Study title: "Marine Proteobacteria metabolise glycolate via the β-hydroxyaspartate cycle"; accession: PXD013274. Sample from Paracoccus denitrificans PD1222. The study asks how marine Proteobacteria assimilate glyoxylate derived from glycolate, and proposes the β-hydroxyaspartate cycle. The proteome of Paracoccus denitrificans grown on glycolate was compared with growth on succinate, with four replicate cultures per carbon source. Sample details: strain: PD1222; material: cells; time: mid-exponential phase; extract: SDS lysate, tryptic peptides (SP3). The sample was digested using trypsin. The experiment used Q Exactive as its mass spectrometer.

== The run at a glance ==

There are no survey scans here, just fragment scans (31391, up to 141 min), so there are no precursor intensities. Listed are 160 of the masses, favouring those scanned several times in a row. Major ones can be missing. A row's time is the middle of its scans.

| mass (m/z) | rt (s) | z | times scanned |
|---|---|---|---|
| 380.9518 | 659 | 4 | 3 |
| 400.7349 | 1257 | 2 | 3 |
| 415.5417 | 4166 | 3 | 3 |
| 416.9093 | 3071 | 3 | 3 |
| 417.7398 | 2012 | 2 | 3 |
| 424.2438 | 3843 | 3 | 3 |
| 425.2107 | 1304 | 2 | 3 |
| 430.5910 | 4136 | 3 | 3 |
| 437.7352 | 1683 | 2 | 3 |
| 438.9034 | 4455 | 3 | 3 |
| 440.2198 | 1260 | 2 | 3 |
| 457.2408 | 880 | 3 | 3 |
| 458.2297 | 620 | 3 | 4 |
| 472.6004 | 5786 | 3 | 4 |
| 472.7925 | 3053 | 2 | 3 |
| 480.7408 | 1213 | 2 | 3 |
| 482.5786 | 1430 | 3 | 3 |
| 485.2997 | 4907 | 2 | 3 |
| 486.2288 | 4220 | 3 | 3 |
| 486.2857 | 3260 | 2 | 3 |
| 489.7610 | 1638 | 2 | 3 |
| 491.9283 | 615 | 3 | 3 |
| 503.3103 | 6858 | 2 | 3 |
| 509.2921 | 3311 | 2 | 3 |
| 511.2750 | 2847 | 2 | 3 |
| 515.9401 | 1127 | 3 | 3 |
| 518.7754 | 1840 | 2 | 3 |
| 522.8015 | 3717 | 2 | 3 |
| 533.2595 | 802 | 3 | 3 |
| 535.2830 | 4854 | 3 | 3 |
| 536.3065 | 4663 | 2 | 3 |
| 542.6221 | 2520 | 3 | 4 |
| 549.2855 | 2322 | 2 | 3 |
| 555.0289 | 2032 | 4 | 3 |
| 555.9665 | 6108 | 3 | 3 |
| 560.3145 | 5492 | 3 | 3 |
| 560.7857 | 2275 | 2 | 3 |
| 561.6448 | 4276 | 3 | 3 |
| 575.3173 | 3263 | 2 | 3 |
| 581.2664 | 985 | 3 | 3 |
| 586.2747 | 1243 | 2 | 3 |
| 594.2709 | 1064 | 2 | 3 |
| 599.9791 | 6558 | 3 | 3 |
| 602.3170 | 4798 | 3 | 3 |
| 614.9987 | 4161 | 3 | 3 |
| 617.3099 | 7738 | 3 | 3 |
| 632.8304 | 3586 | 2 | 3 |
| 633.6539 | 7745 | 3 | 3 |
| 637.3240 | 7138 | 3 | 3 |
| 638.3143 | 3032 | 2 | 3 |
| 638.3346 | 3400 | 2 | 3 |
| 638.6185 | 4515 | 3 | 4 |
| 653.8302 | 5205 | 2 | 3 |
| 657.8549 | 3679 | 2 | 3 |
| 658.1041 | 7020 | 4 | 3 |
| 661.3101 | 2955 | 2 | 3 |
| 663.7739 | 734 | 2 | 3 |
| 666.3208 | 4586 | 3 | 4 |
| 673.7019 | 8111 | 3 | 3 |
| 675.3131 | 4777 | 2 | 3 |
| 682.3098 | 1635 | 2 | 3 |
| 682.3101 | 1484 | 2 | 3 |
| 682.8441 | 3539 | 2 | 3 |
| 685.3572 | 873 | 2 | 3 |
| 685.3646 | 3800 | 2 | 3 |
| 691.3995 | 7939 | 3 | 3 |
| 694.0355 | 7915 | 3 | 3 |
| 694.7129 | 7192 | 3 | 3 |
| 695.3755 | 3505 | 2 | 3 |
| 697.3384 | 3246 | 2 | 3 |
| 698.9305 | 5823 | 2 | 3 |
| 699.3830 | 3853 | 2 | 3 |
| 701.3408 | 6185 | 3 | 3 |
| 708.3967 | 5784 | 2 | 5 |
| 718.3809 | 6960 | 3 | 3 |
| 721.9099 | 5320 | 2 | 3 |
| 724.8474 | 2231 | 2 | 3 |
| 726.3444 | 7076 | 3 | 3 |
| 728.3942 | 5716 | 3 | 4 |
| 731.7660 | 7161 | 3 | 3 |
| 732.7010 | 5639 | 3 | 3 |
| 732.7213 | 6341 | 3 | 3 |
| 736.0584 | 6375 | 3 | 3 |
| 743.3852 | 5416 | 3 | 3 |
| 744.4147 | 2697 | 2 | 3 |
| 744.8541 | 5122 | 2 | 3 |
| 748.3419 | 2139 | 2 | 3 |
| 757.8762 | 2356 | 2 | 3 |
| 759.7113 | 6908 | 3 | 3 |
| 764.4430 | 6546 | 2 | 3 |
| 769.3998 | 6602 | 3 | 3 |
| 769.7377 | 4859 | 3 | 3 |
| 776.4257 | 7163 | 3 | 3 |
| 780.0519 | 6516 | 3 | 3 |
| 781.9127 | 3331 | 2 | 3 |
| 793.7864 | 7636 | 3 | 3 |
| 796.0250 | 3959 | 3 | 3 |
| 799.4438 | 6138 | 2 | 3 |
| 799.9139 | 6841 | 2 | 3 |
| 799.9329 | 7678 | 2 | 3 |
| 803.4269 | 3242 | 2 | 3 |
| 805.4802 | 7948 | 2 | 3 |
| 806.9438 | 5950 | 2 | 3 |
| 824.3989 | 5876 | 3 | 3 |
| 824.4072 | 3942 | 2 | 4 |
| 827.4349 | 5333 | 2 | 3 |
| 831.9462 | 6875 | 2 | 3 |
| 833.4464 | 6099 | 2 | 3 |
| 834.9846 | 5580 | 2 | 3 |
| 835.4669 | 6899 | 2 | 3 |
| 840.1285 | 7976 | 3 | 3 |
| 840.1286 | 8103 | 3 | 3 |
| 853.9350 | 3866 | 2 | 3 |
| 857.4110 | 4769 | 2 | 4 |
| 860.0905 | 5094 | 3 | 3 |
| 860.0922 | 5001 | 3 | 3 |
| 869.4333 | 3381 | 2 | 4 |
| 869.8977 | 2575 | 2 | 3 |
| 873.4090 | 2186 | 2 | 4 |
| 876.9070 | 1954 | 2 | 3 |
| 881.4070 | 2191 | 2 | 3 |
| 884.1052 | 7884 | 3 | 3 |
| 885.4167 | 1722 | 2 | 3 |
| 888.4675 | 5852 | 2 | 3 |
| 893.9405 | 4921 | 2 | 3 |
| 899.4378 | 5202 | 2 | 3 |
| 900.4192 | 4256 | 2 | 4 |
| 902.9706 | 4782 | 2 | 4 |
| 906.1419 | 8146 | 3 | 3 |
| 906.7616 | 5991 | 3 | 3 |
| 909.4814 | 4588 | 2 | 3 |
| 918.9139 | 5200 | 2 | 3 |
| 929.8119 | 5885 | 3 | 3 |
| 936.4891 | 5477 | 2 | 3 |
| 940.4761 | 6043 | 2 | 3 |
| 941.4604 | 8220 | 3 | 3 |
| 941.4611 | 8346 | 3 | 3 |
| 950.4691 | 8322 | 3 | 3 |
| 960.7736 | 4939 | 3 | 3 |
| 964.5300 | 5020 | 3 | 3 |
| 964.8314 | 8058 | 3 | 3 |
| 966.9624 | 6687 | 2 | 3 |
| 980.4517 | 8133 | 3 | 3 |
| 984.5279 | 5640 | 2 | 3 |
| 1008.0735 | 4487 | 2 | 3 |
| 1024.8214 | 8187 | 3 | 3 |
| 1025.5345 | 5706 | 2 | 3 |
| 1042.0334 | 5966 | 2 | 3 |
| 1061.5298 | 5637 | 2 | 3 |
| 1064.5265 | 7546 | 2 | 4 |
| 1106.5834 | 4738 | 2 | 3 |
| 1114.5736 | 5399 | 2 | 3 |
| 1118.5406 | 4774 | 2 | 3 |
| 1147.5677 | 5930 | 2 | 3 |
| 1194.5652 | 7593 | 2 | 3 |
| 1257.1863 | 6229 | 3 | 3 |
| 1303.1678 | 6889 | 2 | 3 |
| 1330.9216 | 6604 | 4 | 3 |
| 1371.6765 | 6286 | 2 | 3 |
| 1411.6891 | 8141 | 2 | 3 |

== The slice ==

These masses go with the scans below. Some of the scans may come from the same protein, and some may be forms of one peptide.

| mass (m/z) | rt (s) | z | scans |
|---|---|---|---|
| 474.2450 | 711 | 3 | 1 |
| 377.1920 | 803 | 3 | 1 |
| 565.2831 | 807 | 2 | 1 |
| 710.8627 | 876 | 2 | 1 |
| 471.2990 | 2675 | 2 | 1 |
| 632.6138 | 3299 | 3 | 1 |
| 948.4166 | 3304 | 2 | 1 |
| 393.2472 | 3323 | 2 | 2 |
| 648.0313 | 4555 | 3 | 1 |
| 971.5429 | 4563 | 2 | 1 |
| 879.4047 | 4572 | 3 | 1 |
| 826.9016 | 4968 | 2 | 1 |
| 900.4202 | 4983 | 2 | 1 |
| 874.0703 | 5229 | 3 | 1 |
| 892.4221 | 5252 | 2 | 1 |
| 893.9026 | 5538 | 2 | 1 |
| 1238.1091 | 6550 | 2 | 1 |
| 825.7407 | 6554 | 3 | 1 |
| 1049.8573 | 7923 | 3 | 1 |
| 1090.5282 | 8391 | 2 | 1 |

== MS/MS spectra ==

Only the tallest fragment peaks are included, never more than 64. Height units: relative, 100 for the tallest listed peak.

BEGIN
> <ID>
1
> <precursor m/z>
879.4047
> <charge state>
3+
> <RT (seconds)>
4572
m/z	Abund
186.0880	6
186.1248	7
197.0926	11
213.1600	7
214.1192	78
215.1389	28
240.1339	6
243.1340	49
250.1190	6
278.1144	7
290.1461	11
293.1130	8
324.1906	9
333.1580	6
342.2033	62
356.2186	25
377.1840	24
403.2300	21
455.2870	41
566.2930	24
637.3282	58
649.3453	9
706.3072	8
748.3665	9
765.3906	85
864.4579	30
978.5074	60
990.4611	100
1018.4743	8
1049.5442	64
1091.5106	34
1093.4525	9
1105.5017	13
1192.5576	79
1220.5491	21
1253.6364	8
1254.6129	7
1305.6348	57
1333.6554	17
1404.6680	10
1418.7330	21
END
Potential peptides:
* VNYEAEKETGM[+15.9949]DGFANVQAYLDR [0.99]
Protein: Glutathione S-transferase, N-terminal domain (Pden_2264, A1B4B2)
Identified fragments:
y6: 765.3906
b2: 214.1192
y9: 1049.5442
y8: 978.5074
y5: 637.3282
y7: 864.4579
b3: 377.1840
y4: 566.2930
y3: 403.2300
b2-NH3: 197.0926
y2: 290.1461
y6-NH3: 748.3665
b6: 706.3072
y11: 1253.6364
internal YE: 293.1130
internal NY: 278.1144
a2: 186.1248
internal NY-CO: 250.1190
internal FAN: 333.1580
internal AN: 186.0880

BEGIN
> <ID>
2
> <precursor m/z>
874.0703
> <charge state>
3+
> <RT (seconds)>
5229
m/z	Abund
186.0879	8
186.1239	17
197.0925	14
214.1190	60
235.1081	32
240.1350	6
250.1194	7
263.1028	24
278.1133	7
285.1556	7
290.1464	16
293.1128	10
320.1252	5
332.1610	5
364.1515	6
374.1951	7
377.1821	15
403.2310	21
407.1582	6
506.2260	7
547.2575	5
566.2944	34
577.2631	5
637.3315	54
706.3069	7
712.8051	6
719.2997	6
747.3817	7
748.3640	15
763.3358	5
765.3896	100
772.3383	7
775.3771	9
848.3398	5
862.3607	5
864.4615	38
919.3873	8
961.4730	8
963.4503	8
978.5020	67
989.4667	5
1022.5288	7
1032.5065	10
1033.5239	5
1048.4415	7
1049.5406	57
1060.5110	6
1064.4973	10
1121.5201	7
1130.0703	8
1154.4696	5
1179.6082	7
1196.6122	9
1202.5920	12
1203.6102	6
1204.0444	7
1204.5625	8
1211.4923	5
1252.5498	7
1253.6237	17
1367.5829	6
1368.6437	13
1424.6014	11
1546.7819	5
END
Compared with scan 1, the neutral mass is about 16.00 Da lighter. Shared peaks include that scan's y3, y4, y5, y6, y7, y8, y9 and y11.
Potential peptides:
* VNYEAEKETGMDGFANVQAYLDR [0.99]
Protein: Glutathione S-transferase, N-terminal domain (Pden_2264, A1B4B2)
Identified fragments:
y6: 765.3896
y8: 978.5020
b2: 214.1190
y9: 1049.5406
y5: 637.3315
y7: 864.4615
y4: 566.2944
internal AY: 235.1081
y3: 403.2310
y11: 1253.6237
a2: 186.1239
y2: 290.1464
y6-NH3: 748.3640
b3: 377.1821
b2-NH3: 197.0925
b13: 1424.6014
y9-NH3: 1032.5065
internal YE: 293.1128
b9: 1064.4973
y10: 1196.6122
internal AN: 186.0879
b8: 963.4503
y8-NH3: 961.4730
y6-H2O: 747.3817
y6-H2O^2: 374.1951
y21^2: 1204.0444
b10: 1121.5201
internal ANV: 285.1556
b11: 1252.5498
internal NY: 278.1133
b6: 706.3069
internal NY-CO: 250.1194
b4: 506.2260
b12: 1367.5829
internal NYE: 407.1582
internal YEA: 364.1515
b13^2: 712.8051
internal DGF: 320.1252
b5: 577.2631

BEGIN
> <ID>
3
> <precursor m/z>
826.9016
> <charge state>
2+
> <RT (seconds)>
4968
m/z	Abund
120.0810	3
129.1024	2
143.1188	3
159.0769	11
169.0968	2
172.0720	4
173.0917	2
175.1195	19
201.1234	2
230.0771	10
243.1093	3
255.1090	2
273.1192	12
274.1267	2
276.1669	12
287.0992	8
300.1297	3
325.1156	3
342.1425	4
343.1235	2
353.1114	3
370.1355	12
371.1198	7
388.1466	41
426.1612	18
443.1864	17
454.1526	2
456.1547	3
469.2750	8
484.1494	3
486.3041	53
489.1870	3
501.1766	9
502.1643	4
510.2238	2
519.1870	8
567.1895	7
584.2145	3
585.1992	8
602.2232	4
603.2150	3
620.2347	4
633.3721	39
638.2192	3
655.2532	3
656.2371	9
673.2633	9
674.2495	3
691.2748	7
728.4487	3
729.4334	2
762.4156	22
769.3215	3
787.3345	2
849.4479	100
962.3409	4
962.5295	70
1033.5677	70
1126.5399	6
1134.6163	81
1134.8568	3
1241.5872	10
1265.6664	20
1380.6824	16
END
Potential peptides:
* TGNDMTALSEFPITR [0.99]
Protein: Glutathione S-transferase, N-terminal domain (Pden_2264, A1B4B2)
Identified fragments:
y7: 849.4479
y10: 1134.6163
y8: 962.5295
y9: 1033.5677
y4: 486.3041
b4: 388.1466
y5: 633.3721
y6: 762.4156
y11: 1265.6664
y1: 175.1195
y12: 1380.6824
b3: 273.1192
b4-H2O: 370.1355
y2: 276.1669
b2: 159.0769
internal ND: 230.0771
b5-H2O: 501.1766
b7-H2O: 673.2633
internal GND: 287.0992
b5: 519.1870
y4-NH3: 469.2750
b7: 691.2748
b4-NH3: 371.1198
internal GN: 172.0720
b6: 620.2347
b6-H2O: 602.2232
b5-NH3: 502.1643
b7-NH3: 674.2495
imm. F: 120.0810
b3-H2O: 255.1090
b8-NH3: 787.3345
internal LS: 201.1234
internal TA: 173.0917

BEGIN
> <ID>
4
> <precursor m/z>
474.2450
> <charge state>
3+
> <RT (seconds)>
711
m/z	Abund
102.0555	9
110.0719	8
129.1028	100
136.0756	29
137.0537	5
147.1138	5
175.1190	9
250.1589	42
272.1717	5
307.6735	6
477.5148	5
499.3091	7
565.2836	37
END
Potential peptides:
* YKGSEIEDARPR [0.90]
Protein: Glutathione S-transferase, N-terminal domain (Pden_2264, A1B4B2)
Identified fragments:
y4^2: 250.1589
y10^2: 565.2836
imm. Y: 136.0756
y1: 175.1190
imm. E: 102.0555
y4: 499.3091
y5^2: 307.6735
y2: 272.1717

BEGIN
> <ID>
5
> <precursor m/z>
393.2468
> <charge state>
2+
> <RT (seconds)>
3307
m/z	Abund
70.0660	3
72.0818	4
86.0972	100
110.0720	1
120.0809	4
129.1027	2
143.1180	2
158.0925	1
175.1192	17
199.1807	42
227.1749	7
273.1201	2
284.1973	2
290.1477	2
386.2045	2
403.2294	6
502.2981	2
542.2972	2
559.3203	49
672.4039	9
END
Potential peptides:
* LLGVLDR [0.99]
Protein: Glutathione S-transferase, N-terminal domain (Pden_2264, A1B4B2)
Identified fragments:
imm. L/I: 86.0972
y5: 559.3203
a2: 199.1807
y1: 175.1192
y6: 672.4039
b2: 227.1749
y3: 403.2294
imm. V: 72.0818
b3: 284.1973
y2-NH3: 273.1201
y3-NH3: 386.2045
y5-NH3: 542.2972
y4: 502.2981
y2: 290.1477
y1-NH3: 158.0925

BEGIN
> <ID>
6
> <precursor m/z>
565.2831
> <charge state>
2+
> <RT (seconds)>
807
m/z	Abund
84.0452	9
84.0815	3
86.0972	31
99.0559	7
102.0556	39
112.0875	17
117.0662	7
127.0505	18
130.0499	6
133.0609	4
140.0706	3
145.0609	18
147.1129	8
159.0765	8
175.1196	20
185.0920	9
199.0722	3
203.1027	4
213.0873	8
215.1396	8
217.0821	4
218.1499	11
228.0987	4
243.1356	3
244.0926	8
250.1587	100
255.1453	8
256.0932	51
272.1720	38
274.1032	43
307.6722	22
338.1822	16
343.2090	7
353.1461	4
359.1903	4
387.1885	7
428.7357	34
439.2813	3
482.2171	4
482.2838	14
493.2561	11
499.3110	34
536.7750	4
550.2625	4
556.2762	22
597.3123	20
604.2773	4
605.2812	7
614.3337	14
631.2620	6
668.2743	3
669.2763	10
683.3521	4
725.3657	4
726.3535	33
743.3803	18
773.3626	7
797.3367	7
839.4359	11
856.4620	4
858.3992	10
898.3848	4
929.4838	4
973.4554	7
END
Against scan 4, this peptide measures about 291.16 Da lighter. Recurring here: scan 4's y1, y2, y4 and y5^2.
Potential peptides:
* GSEIEDARPR [0.99]
Protein: Glutathione S-transferase, N-terminal domain (Pden_2264, A1B4B2)
Identified fragments:
b3-H2O: 256.0932
b3: 274.1032
imm. E: 102.0556
y2: 272.1720
y7^2: 428.7357
y4: 499.3110
y6-NH3: 726.3535
imm. L/I: 86.0972
y5^2: 307.6722
precursor-H2O^2: 556.2762
y5-NH3: 597.3123
y1: 175.1196
b2: 145.0609
b2-H2O: 127.0505
y6: 743.3803
imm. R-NH3: 112.0875
y4-NH3: 482.2838
y5: 614.3337
y7-NH3: 839.4359
y8^2: 493.2561
b8: 858.3992
imm. E-H2O: 84.0452
internal EI-CO: 215.1396
y2-NH3: 255.1453
a2: 117.0662
b4: 387.1885
b6: 631.2620
y6-H2O: 725.3657
internal SE: 217.0821
y9^2: 536.7750
y7: 856.4620
a4: 359.1903
internal EI: 243.1356
internal SE-H2O: 199.0722

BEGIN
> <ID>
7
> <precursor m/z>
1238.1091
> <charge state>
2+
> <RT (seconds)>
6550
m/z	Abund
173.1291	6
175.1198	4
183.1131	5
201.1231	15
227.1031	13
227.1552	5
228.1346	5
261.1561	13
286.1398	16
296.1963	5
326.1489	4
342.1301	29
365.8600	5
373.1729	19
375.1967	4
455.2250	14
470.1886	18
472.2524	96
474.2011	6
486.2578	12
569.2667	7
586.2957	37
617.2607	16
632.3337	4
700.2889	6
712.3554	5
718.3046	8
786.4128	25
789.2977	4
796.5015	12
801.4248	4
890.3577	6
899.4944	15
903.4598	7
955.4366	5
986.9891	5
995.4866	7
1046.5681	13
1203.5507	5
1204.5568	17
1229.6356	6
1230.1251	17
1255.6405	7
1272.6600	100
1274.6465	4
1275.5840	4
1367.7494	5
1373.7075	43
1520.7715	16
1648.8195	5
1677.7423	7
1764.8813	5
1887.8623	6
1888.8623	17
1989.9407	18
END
Potential peptides:
* ISIGDPEDQFTPEFLSLNPNNK [0.99]
Protein: Glutathione S-transferase, N-terminal domain (Pden_2264, A1B4B2)
Identified fragments:
y11: 1272.6600
y4: 472.2524
y12: 1373.7075
y5: 586.2957
internal DPE: 342.1301
y7: 786.4128
internal SIGD: 373.1729
internal PEDQ: 470.1886
y17: 1989.9407
internal IGD: 286.1398
y13: 1520.7715
internal PEDQF: 617.2607
b2: 201.1231
y8: 899.4944
y4-NH3: 455.2250
y9: 1046.5681
y2: 261.1561
internal PE: 227.1031
b5: 486.2578
internal PEDQFT: 718.3046
y5-NH3: 569.2667
y17^2: 995.4866
y11-NH3: 1255.6405
a2: 173.1291
y14: 1648.8195
b11: 1203.5507
b9: 955.4366
b3-H2O: 296.1963
b2-H2O: 183.1131
b7: 712.3554
y3: 375.1967
internal NPN: 326.1489
Likely interfering peptide: LNMDLPITDWAGEDGVDQDTIR, 2+, precursor 1237.58. Ions: y1 175.1198, b2 228.1346, b4 474.2011, y5 632.3337, y8 903.4598, y12 1275.5840, y15 1677.7423, y17 1887.8623

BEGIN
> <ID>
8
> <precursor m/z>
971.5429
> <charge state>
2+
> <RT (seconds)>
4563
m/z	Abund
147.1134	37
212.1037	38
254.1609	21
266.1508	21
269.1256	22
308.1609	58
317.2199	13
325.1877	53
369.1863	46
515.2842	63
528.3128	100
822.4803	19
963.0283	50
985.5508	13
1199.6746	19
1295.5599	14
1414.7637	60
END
Potential peptides:
* RPDVIQLYTLNTPNGIK [0.99]
Protein: Glutathione S-transferase, N-terminal domain (Pden_2264, A1B4B2)
Identified fragments:
y5: 528.3128
b12: 1414.7637
precursor-NH3^2: 963.0283
b3: 369.1863
internal PN: 212.1037
y1: 147.1134
internal PNG: 269.1256
b2: 254.1609
b10: 1199.6746
b7: 822.4803
b8: 985.5508
y3: 317.2199

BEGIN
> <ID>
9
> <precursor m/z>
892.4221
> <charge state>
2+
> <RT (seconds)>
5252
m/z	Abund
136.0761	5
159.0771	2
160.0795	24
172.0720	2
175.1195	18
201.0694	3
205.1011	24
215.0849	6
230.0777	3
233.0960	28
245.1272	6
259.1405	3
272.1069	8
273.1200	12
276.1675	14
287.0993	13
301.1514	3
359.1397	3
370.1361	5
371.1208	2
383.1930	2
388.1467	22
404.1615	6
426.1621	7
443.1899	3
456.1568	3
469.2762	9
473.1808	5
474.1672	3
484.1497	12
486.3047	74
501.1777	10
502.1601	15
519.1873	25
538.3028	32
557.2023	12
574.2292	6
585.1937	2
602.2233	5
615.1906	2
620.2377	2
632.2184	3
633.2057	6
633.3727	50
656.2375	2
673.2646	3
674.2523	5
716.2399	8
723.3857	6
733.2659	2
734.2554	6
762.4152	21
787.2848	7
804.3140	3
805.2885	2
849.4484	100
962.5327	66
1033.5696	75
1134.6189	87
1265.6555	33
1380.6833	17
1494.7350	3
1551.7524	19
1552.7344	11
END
Against scan 3, the neutral mass is about 131.04 Da heavier. The peaks in common include scan 3's y5, y6, y7, y8, y9, y10, y11 and y12. Shifted by that mass: that scan's b3 to 404.1615 (b4 here), b4 to 519.1873 (b5 here).
Potential peptides:
* MTGNDMTALSEFPITR [0.99]
Protein: Glutathione S-transferase, N-terminal domain (Pden_2264, A1B4B2)
Identified fragments:
y7: 849.4484
y10: 1134.6189
y9: 1033.5696
y4: 486.3047
y8: 962.5327
y5: 633.3727
y11: 1265.6555
b2: 233.0960
b5: 519.1873
a2: 205.1011
internal TGND: 388.1467
y6: 762.4152
y14: 1551.7524
y1: 175.1195
y12: 1380.6833
b5-NH3: 502.1601
y2: 276.1675
internal GND: 287.0993
internal TGN: 273.1200
b5-H2O: 501.1777
y4-NH3: 469.2762
b3-H2O: 272.1069
b6-NH3: 633.2057
internal FP: 245.1272
b7-NH3: 734.2554
b2-H2O: 215.0849
b4: 404.1615
y13: 1494.7350
y2-NH3: 259.1405
b6-H2O: 632.2184
internal ND: 230.0777
internal GN: 172.0720
b7-H2O: 733.2659
b8-NH3: 805.2885
internal TG: 159.0771

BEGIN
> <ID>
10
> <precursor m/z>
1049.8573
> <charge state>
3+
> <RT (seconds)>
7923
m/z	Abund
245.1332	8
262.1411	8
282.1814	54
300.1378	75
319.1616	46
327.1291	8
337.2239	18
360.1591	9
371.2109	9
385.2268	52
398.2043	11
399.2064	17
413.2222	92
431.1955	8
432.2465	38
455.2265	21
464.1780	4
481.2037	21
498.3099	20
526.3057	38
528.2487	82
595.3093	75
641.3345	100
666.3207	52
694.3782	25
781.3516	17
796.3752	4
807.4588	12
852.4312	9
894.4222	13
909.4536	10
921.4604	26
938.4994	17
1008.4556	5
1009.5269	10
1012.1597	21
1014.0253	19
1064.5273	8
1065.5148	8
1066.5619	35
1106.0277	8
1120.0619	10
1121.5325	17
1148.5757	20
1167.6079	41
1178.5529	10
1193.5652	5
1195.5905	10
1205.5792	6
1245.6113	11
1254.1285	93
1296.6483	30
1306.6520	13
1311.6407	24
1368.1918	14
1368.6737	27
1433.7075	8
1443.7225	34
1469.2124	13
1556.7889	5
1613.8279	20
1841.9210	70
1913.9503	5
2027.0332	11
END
Potential peptides:
* IPAMIDPNGPDGKPMGLFETGAMLVYLGDK [0.99]
Protein: Glutathione S-transferase, N-terminal domain (Pden_2264, A1B4B2)
Identified fragments:
b6: 641.3345
y24^2: 1254.1285
b4: 413.2222
internal PAMID: 528.2487
internal PAM: 300.1378
y5: 595.3093
y17: 1841.9210
b3: 282.1814
a4: 385.2268
y3: 319.1616
y11: 1167.6079
y4: 432.2465
b5: 526.3057
y10: 1066.5619
y13: 1443.7225
y12: 1296.6483
y17^2: 921.4604
y6: 694.3782
y25^2: 1311.6407
internal PNGPD: 481.2037
y29^3: 1012.1597
y15: 1613.8279
a5: 498.3099
y22^2: 1148.5757
y19^2: 1014.0253
internal PMGL: 399.2064
y8: 938.4994
b11: 1121.5325
y26^2: 1368.1918
y28^2: 1469.2124
b13: 1306.6520
y7: 807.4588
y24-NH3^2: 1245.6113
y19: 2027.0332
internal PDGK: 398.2043
b9: 909.4536
y21^2: 1120.0619
y9: 1009.5269
b12: 1178.5529
b8: 852.4312
internal MID: 360.1591
y27^2: 1433.7075
internal DPN: 327.1291
internal AMID: 431.1955
y2: 262.1411
internal MI: 245.1332
y23^2: 1205.5792
y14: 1556.7889
b16^2: 796.3752

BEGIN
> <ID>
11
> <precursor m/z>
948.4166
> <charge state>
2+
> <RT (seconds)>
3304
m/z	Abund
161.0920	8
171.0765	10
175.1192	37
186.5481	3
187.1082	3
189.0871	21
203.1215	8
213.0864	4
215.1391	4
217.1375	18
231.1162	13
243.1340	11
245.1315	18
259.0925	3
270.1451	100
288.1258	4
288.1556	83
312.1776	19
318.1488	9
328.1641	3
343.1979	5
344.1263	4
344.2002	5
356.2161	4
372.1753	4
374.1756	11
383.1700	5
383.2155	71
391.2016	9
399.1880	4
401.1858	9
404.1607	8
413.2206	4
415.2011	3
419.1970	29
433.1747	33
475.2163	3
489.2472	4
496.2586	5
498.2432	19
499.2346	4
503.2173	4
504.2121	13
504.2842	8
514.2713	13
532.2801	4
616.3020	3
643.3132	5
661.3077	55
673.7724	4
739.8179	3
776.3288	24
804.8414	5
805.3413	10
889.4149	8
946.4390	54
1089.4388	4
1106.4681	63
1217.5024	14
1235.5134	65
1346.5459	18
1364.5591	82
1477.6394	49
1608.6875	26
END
Potential peptides:
* TSVMLEEC[+57.0215]GLDYDAHR [0.99]
Protein: Glutathione S-transferase, N-terminal domain (Pden_2264, A1B4B2)
Identified fragments:
b3-H2O: 270.1451
b3: 288.1556
y11: 1364.5591
y3: 383.2155
y9: 1106.4681
y5: 661.3077
y8: 946.4390
y12: 1477.6394
y1: 175.1192
b4: 419.1970
y13: 1608.6875
y6: 776.3288
b2: 189.0871
y2: 312.1776
y4: 498.2432
internal ML: 245.1315
internal ML-CO: 217.1375
y11-H2O: 1346.5459
b5-H2O: 514.2713
internal VM: 231.1162
internal MLE: 374.1756
internal LE: 243.1340
y13^2 isotope: 805.3413
b2-H2O: 171.0765
internal SVM: 318.1488
a4: 391.2016
b4-H2O: 401.1858
y7: 889.4149
a2: 161.0920
internal VM-CO: 203.1215
a5: 504.2842
y13^2: 804.8414
b6-H2O: 643.3132
internal VML: 344.2002
b5: 532.2801
y9-NH3: 1089.4388
internal MLEE: 503.2173
y11-H2O^2: 673.7724
internal LE-CO: 215.1391
internal LEE: 372.1753
internal EE: 259.0925
internal SV: 187.1082

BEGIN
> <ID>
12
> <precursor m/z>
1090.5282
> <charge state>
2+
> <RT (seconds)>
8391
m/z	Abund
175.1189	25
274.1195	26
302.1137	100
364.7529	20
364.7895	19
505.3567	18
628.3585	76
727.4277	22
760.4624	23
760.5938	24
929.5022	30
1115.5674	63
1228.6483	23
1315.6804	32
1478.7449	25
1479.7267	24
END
Potential peptides:
* DWITGEYSIADMAVGPWLR [0.99]
Protein: Glutathione S-transferase, N-terminal domain (Pden_2264, A1B4B2)
Identified fragments:
b2: 302.1137
y5: 628.3585
y10: 1115.5674
y12: 1315.6804
y8: 929.5022
a2: 274.1195
y1: 175.1189
y13: 1478.7449
y11: 1228.6483
y6: 727.4277

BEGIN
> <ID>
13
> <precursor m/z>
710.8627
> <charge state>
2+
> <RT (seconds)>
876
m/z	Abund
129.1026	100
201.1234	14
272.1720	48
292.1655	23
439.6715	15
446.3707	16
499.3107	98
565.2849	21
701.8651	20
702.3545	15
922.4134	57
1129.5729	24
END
Same neutral mass as scan 4, at another charge, but 3 min later. Recurring here: that scan's y2, y4 and y10^2.
Potential peptides:
* YKGSEIEDARPR [0.90]
Protein: Glutathione S-transferase, N-terminal domain (Pden_2264, A1B4B2)
Identified fragments:
y4: 499.3107
b8: 922.4134
y2: 272.1720
b2: 292.1655
y10^2: 565.2849
precursor-H2O^2: 701.8651
precursor-NH3^2: 702.3545

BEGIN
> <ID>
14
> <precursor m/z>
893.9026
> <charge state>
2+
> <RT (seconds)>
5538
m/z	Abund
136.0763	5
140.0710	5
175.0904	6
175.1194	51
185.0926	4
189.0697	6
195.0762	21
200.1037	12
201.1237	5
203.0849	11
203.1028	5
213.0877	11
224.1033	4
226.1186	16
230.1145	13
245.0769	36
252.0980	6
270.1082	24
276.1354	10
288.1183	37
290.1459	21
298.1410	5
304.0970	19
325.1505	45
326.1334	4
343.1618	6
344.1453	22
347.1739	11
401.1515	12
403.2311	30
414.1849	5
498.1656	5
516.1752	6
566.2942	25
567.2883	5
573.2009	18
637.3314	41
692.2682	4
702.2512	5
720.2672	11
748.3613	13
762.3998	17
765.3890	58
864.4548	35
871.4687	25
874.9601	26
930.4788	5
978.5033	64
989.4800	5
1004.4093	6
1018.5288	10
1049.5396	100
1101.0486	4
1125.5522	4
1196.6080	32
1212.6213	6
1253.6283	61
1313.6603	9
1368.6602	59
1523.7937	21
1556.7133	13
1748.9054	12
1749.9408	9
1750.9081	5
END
Relative to scan 2, the neutral mass is about 833.40 Da lighter. Shared peaks include scan 2's y4, y5, y6, y7, y8, y9, y10 and y11. Shifted by that mass: scan 2's b10 to 288.1183 (b3 here).
Potential peptides:
* ETGMDGFANVQAYLDR [0.90]
Protein: Glutathione S-transferase, N-terminal domain (Pden_2264, A1B4B2)
Identified fragments:
y9: 1049.5396
y8: 978.5033
y11: 1253.6283
y12: 1368.6602
y6: 765.3890
y1: 175.1194
y5: 637.3314
b3: 288.1183
y7: 864.4548
y10: 1196.6080
y3: 403.2311
y4: 566.2942
b3-H2O: 270.1082
y2: 290.1459
internal GMD: 304.0970
b6-H2O: 573.2009
y6-NH3: 748.3613
y14: 1556.7133
internal QA: 200.1037
b4-H2O: 401.1515
b7-H2O: 720.2672
b2-H2O: 213.0877
internal GFA: 276.1354
b5-H2O: 516.1752
internal GM: 189.0697
b10-H2O: 1004.4093
a2: 203.1028
imm. Y: 136.0763
Likely interfering peptide: EDVLGAAFQPQPLTGHFPQETQLR, 3+, precursor 893.79. Ions: b2 245.0769, b3 344.1453, y7 871.4687, y8 1018.5288, y10 1212.6213, y11 1313.6603, y13 1523.7937, y15 1748.9054

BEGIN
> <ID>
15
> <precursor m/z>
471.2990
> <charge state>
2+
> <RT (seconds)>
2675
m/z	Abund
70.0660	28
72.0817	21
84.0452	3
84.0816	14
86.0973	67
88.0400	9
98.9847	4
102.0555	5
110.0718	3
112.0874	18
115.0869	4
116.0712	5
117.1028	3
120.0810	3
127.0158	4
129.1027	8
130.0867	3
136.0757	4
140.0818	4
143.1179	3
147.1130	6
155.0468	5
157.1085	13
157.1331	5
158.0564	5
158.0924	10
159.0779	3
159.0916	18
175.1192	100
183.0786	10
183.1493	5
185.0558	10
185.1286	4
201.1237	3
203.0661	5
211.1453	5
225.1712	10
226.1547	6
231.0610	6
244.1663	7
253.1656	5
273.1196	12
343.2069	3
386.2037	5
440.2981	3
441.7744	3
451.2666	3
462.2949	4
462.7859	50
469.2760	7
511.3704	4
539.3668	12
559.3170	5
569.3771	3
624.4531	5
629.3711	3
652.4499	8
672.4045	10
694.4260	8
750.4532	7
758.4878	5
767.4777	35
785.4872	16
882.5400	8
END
Against scan 5, this peptide measures about 156.10 Da heavier. Shared peaks include scan 5's y1, y5 and y6. Shifted by that mass: scan 5's b3 to 440.2981 (b4 here).
Potential peptides:
* RLLGVLDR [0.99]
Protein: Glutathione S-transferase, N-terminal domain (Pden_2264, A1B4B2)
Identified fragments:
y1: 175.1192
imm. L/I: 86.0973
precursor-NH3^2: 462.7859
b7: 767.4777
imm. V: 72.0817
imm. R-NH3: 112.0874
y7: 785.4872
y1-H2O: 157.1085
y2-NH3: 273.1196
b5: 539.3668
y6: 672.4045
y1-NH3: 158.0924
imm. D: 88.0400
b6: 652.4499
b7-NH3: 750.4532
b2-NH3: 253.1656
y5: 559.3170
y3-NH3: 386.2037
a6: 624.4531
precursor-H2O^2: 462.2949
a5: 511.3704
b4: 440.2981

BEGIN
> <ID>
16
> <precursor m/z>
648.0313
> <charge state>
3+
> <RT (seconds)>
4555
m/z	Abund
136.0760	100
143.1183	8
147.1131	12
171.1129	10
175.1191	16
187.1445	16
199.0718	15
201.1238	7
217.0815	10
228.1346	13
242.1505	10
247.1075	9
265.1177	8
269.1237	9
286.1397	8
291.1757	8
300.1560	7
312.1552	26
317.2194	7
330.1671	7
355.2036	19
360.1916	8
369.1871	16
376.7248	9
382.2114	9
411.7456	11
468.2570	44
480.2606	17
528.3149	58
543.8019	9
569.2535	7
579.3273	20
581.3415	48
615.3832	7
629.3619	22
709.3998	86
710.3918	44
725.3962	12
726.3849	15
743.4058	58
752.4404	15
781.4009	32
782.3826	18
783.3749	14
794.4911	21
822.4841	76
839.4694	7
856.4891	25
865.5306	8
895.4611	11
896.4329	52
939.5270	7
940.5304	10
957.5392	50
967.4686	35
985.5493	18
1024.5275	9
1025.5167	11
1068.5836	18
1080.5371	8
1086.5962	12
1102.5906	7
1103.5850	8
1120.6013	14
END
The same neutral mass as scan 8, at another charge and at about the same time. Shared peaks include scan 8's b3, b7, b8, y1, y3 and y5.
Potential peptides:
* RPDVIQLYTLNTPNGIK [0.99]
Protein: Glutathione S-transferase, N-terminal domain (Pden_2264, A1B4B2)
Identified fragments:
imm. Y: 136.0760
b6: 709.3998
b7: 822.4841
y7: 743.4058
y5: 528.3149
y9: 957.5392
b5: 581.3415
b4: 468.2570
internal PDV: 312.1552
y8: 856.4891
y6: 629.3619
a7: 794.4911
b6^2: 355.2036
b9-H2O: 1068.5836
b8: 985.5493
b3: 369.1871
y7-NH3: 726.3849
y10: 1120.6013
internal LN: 228.1346
y1: 147.1131
y7-H2O: 725.3962
b9: 1086.5962
b7^2: 411.7456
internal GI: 171.1129
internal IQ: 242.1505
internal YT-H2O: 247.1075
internal PNG: 269.1237
b9^2: 543.8019
internal PNGI: 382.2114
y10-NH3: 1103.5850
internal YT: 265.1177
b5^2: 291.1757
internal GI-CO: 143.1183
y9-H2O: 939.5270
y8-NH3: 839.4694
y10-H2O: 1102.5906
y3: 317.2194

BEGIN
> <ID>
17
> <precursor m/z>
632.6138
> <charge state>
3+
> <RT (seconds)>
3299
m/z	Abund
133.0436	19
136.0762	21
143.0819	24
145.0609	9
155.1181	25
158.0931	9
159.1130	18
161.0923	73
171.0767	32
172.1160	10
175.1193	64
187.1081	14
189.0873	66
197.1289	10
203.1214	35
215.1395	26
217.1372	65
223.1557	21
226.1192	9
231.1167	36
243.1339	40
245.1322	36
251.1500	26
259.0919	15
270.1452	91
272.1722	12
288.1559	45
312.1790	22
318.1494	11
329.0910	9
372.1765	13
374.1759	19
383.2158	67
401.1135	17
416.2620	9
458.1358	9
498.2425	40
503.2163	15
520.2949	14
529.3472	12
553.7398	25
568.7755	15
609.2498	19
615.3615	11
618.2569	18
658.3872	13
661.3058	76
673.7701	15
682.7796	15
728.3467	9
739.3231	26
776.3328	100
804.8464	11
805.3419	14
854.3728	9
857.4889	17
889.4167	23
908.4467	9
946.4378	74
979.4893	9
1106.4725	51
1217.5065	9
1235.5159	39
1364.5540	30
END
The same neutral mass as scan 11, in a different charge state and at about the same time. The peaks in common include that scan's y4, y5, y6, y7, y8, y9, y11 and y13^2.
Potential peptides:
* TSVMLEEC[+57.0215]GLDYDAHR [0.99]
Protein: Glutathione S-transferase, N-terminal domain (Pden_2264, A1B4B2)
Identified fragments:
y6: 776.3328
b3-H2O: 270.1452
y5: 661.3058
y8: 946.4378
a2: 161.0923
y3: 383.2158
b2: 189.0873
internal ML-CO: 217.1372
y1: 175.1193
y9: 1106.4725
b3: 288.1559
internal LE: 243.1339
y4: 498.2425
internal ML: 245.1322
internal VM: 231.1167
internal VM-CO: 203.1214
b2-H2O: 171.0767
y11: 1364.5540
internal LE-CO: 215.1395
y12^2: 739.3231
y9^2: 553.7398
y7: 889.4167
y2: 312.1790
imm. Y: 136.0762
imm. C(cam): 133.0436
internal MLE: 374.1759
y10-H2O^2: 609.2498
y10^2: 618.2569
internal SV-CO: 159.1130
y11-H2O^2: 673.7701
internal EE: 259.0919
internal MLEE: 503.2163
y11^2: 682.7796
internal SV: 187.1081
y13^2 isotope: 805.3419
internal LEE: 372.1765
internal SVM: 318.1494
y13^2: 804.8464
y1-NH3: 158.0931
y14^2: 854.3728

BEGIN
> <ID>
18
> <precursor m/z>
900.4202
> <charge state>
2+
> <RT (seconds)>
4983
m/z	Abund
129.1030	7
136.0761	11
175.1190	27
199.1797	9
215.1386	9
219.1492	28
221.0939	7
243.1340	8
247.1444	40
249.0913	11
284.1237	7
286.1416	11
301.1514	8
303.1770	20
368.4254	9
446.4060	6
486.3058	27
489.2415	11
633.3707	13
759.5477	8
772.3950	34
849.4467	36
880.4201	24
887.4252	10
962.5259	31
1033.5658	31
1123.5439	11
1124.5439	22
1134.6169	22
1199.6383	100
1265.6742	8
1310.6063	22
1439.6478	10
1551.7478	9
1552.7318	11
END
Against scan 9, the neutral mass is about 16.00 Da heavier. The peaks in common include scan 9's y4, y5, y7, y8, y9, y10, y11 and y14. Shifted by that mass: that scan's b2 to 249.0913.
Potential peptides:
* M[+15.9949]TGNDMTALSEFPITR [0.99]
Protein: Glutathione S-transferase, N-terminal domain (Pden_2264, A1B4B2)
Identified fragments:
y7: 849.4467
y9: 1033.5658
y8: 962.5259
y1: 175.1190
y4: 486.3058
y10: 1134.6169
y5: 633.3707
b2: 249.0913
y14: 1551.7478
y11: 1265.6742
a2: 221.0939

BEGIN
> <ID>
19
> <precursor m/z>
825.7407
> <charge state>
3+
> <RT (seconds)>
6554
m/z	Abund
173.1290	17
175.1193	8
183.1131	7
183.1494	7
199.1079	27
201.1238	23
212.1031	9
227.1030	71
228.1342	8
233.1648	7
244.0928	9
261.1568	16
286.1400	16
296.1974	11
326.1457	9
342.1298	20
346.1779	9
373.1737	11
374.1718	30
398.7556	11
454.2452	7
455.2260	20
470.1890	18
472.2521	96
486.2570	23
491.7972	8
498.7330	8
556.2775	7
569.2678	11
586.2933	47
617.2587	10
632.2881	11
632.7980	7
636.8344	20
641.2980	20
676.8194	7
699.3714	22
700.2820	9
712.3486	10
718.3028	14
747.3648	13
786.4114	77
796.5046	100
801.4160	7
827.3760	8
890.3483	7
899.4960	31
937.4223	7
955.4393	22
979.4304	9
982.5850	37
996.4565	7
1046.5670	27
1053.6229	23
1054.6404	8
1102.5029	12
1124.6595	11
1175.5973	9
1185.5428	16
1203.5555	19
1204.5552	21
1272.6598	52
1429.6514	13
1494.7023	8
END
The same neutral mass as scan 7, at another charge and at about the same time. The peaks in common include that scan's b11, y2, y4, y5, y7, y8, y9 and y11.
Potential peptides:
* ISIGDPEDQFTPEFLSLNPNNK [0.99]
Protein: Glutathione S-transferase, N-terminal domain (Pden_2264, A1B4B2)
Identified fragments:
y4: 472.2521
y7: 786.4114
internal PE: 227.1030
y11: 1272.6598
y5: 586.2933
y8: 899.4960
internal PEF: 374.1718
internal TP: 199.1079
y9: 1046.5670
b5: 486.2570
b2: 201.1238
b9: 955.4393
b11 isotope: 1204.5552
y4-NH3: 455.2260
y11^2: 636.8344
internal DPE: 342.1298
b11: 1203.5555
internal PEDQ: 470.1890
a2: 173.1290
internal IGD: 286.1400
y2: 261.1568
b11-H2O: 1185.5428
internal PEDQFT: 718.3028
b13: 1429.6514
b10: 1102.5029
b3-H2O: 296.1974
y5-NH3: 569.2678
internal SIGD: 373.1737
internal PEDQF: 617.2587
b7: 712.3486
internal DQ: 244.0928
y10: 1175.5973
internal NP: 212.1031
internal FTP: 346.1779
internal NPN: 326.1457
internal LN: 228.1342
b8: 827.3760
b9-H2O: 937.4223
b2-H2O: 183.1131
y4-H2O: 454.2452

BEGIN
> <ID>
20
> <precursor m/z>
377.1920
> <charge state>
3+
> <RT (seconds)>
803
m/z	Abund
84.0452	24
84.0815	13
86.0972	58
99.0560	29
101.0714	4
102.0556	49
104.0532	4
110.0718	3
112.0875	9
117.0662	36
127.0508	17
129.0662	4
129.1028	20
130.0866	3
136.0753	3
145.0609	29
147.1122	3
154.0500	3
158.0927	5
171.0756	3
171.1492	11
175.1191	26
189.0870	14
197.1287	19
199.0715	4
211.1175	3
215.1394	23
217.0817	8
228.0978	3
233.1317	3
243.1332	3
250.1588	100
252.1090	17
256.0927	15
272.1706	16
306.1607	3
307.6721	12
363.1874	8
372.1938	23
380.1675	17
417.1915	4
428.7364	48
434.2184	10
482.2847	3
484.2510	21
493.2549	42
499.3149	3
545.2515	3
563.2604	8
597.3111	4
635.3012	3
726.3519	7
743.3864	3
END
The same neutral mass as scan 6, at another charge and at about the same time. Shared peaks include that scan's b2, y1, y2, y4, y5^2, y6, y7^2 and y8^2.
Potential peptides:
* GSEIEDARPR [0.99]
Protein: Glutathione S-transferase, N-terminal domain (Pden_2264, A1B4B2)
Identified fragments:
y4^2: 250.1588
imm. L/I: 86.0972
imm. E: 102.0556
y7^2: 428.7364
y8^2: 493.2549
a2: 117.0662
b2: 145.0609
y1: 175.1191
imm. E-H2O: 84.0452
internal EI-CO: 215.1394
y6^2: 372.1938
y8-H2O^2: 484.2510
b2-H2O: 127.0508
y2: 272.1706
b3-H2O: 256.0927
internal SE-CO: 189.0870
y5^2: 307.6721
imm. R-NH3: 112.0875
internal SE: 217.0817
y6-H2O^2: 363.1874
y6-NH3: 726.3519
y1-NH3: 158.0927
internal SE-H2O: 199.0715
y5-NH3: 597.3111
y6: 743.3864
internal EI: 243.1332
y4-NH3: 482.2847
y4: 499.3149

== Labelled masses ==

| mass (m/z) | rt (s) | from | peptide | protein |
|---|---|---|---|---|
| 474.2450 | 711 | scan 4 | YKGSEIEDARPR | Glutathione S-transferase, N-terminal domain (A1B4B2) |
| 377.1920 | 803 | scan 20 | GSEIEDARPR | Glutathione S-transferase, N-terminal domain (A1B4B2) |
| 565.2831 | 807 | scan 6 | GSEIEDARPR | Glutathione S-transferase, N-terminal domain (A1B4B2) |
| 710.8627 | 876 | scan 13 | YKGSEIEDARPR | Glutathione S-transferase, N-terminal domain (A1B4B2) |
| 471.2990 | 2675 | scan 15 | RLLGVLDR | Glutathione S-transferase, N-terminal domain (A1B4B2) |
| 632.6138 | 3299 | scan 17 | TSVMLEEC[+57.0215]GLDYDAHR | Glutathione S-transferase, N-terminal domain (A1B4B2) |
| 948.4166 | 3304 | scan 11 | TSVMLEEC[+57.0215]GLDYDAHR | Glutathione S-transferase, N-terminal domain (A1B4B2) |
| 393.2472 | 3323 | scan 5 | LLGVLDR | Glutathione S-transferase, N-terminal domain (A1B4B2) |
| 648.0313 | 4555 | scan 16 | RPDVIQLYTLNTPNGIK | Glutathione S-transferase, N-terminal domain (A1B4B2) |
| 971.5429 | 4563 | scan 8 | RPDVIQLYTLNTPNGIK | Glutathione S-transferase, N-terminal domain (A1B4B2) |
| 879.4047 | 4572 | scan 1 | VNYEAEKETGM[+15.9949]DGFANVQAYLDR | Glutathione S-transferase, N-terminal domain (A1B4B2) |
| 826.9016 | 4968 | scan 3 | TGNDMTALSEFPITR | Glutathione S-transferase, N-terminal domain (A1B4B2) |
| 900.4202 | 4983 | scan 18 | M[+15.9949]TGNDMTALSEFPITR | Glutathione S-transferase, N-terminal domain (A1B4B2) |
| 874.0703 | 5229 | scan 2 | VNYEAEKETGMDGFANVQAYLDR | Glutathione S-transferase, N-terminal domain (A1B4B2) |
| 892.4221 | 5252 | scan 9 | MTGNDMTALSEFPITR | Glutathione S-transferase, N-terminal domain (A1B4B2) |
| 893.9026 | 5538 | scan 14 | ETGMDGFANVQAYLDR | Glutathione S-transferase, N-terminal domain (A1B4B2) |
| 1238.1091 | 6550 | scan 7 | ISIGDPEDQFTPEFLSLNPNNK | Glutathione S-transferase, N-terminal domain (A1B4B2) |
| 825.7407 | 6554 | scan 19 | ISIGDPEDQFTPEFLSLNPNNK | Glutathione S-transferase, N-terminal domain (A1B4B2) |
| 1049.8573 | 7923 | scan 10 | IPAMIDPNGPDGKPMGLFETGAMLVYLGDK | Glutathione S-transferase, N-terminal domain (A1B4B2) |
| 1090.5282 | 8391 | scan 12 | DWITGEYSIADMAVGPWLR | Glutathione S-transferase, N-terminal domain (A1B4B2) |

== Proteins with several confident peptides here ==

- Scans 1, 2, 3, 4, 5, 6, 7, 8, 9, 10, 11, 12, 13, 14, 15, 16, 17, 18, 19 and 20: 13 peptides of Glutathione S-transferase, N-terminal domain (Pden_2264, A1B4B2). These scans cover residues 1-16, 22-106, 145-156, 165-172, 178-196 and 200-222 of its 238 residues.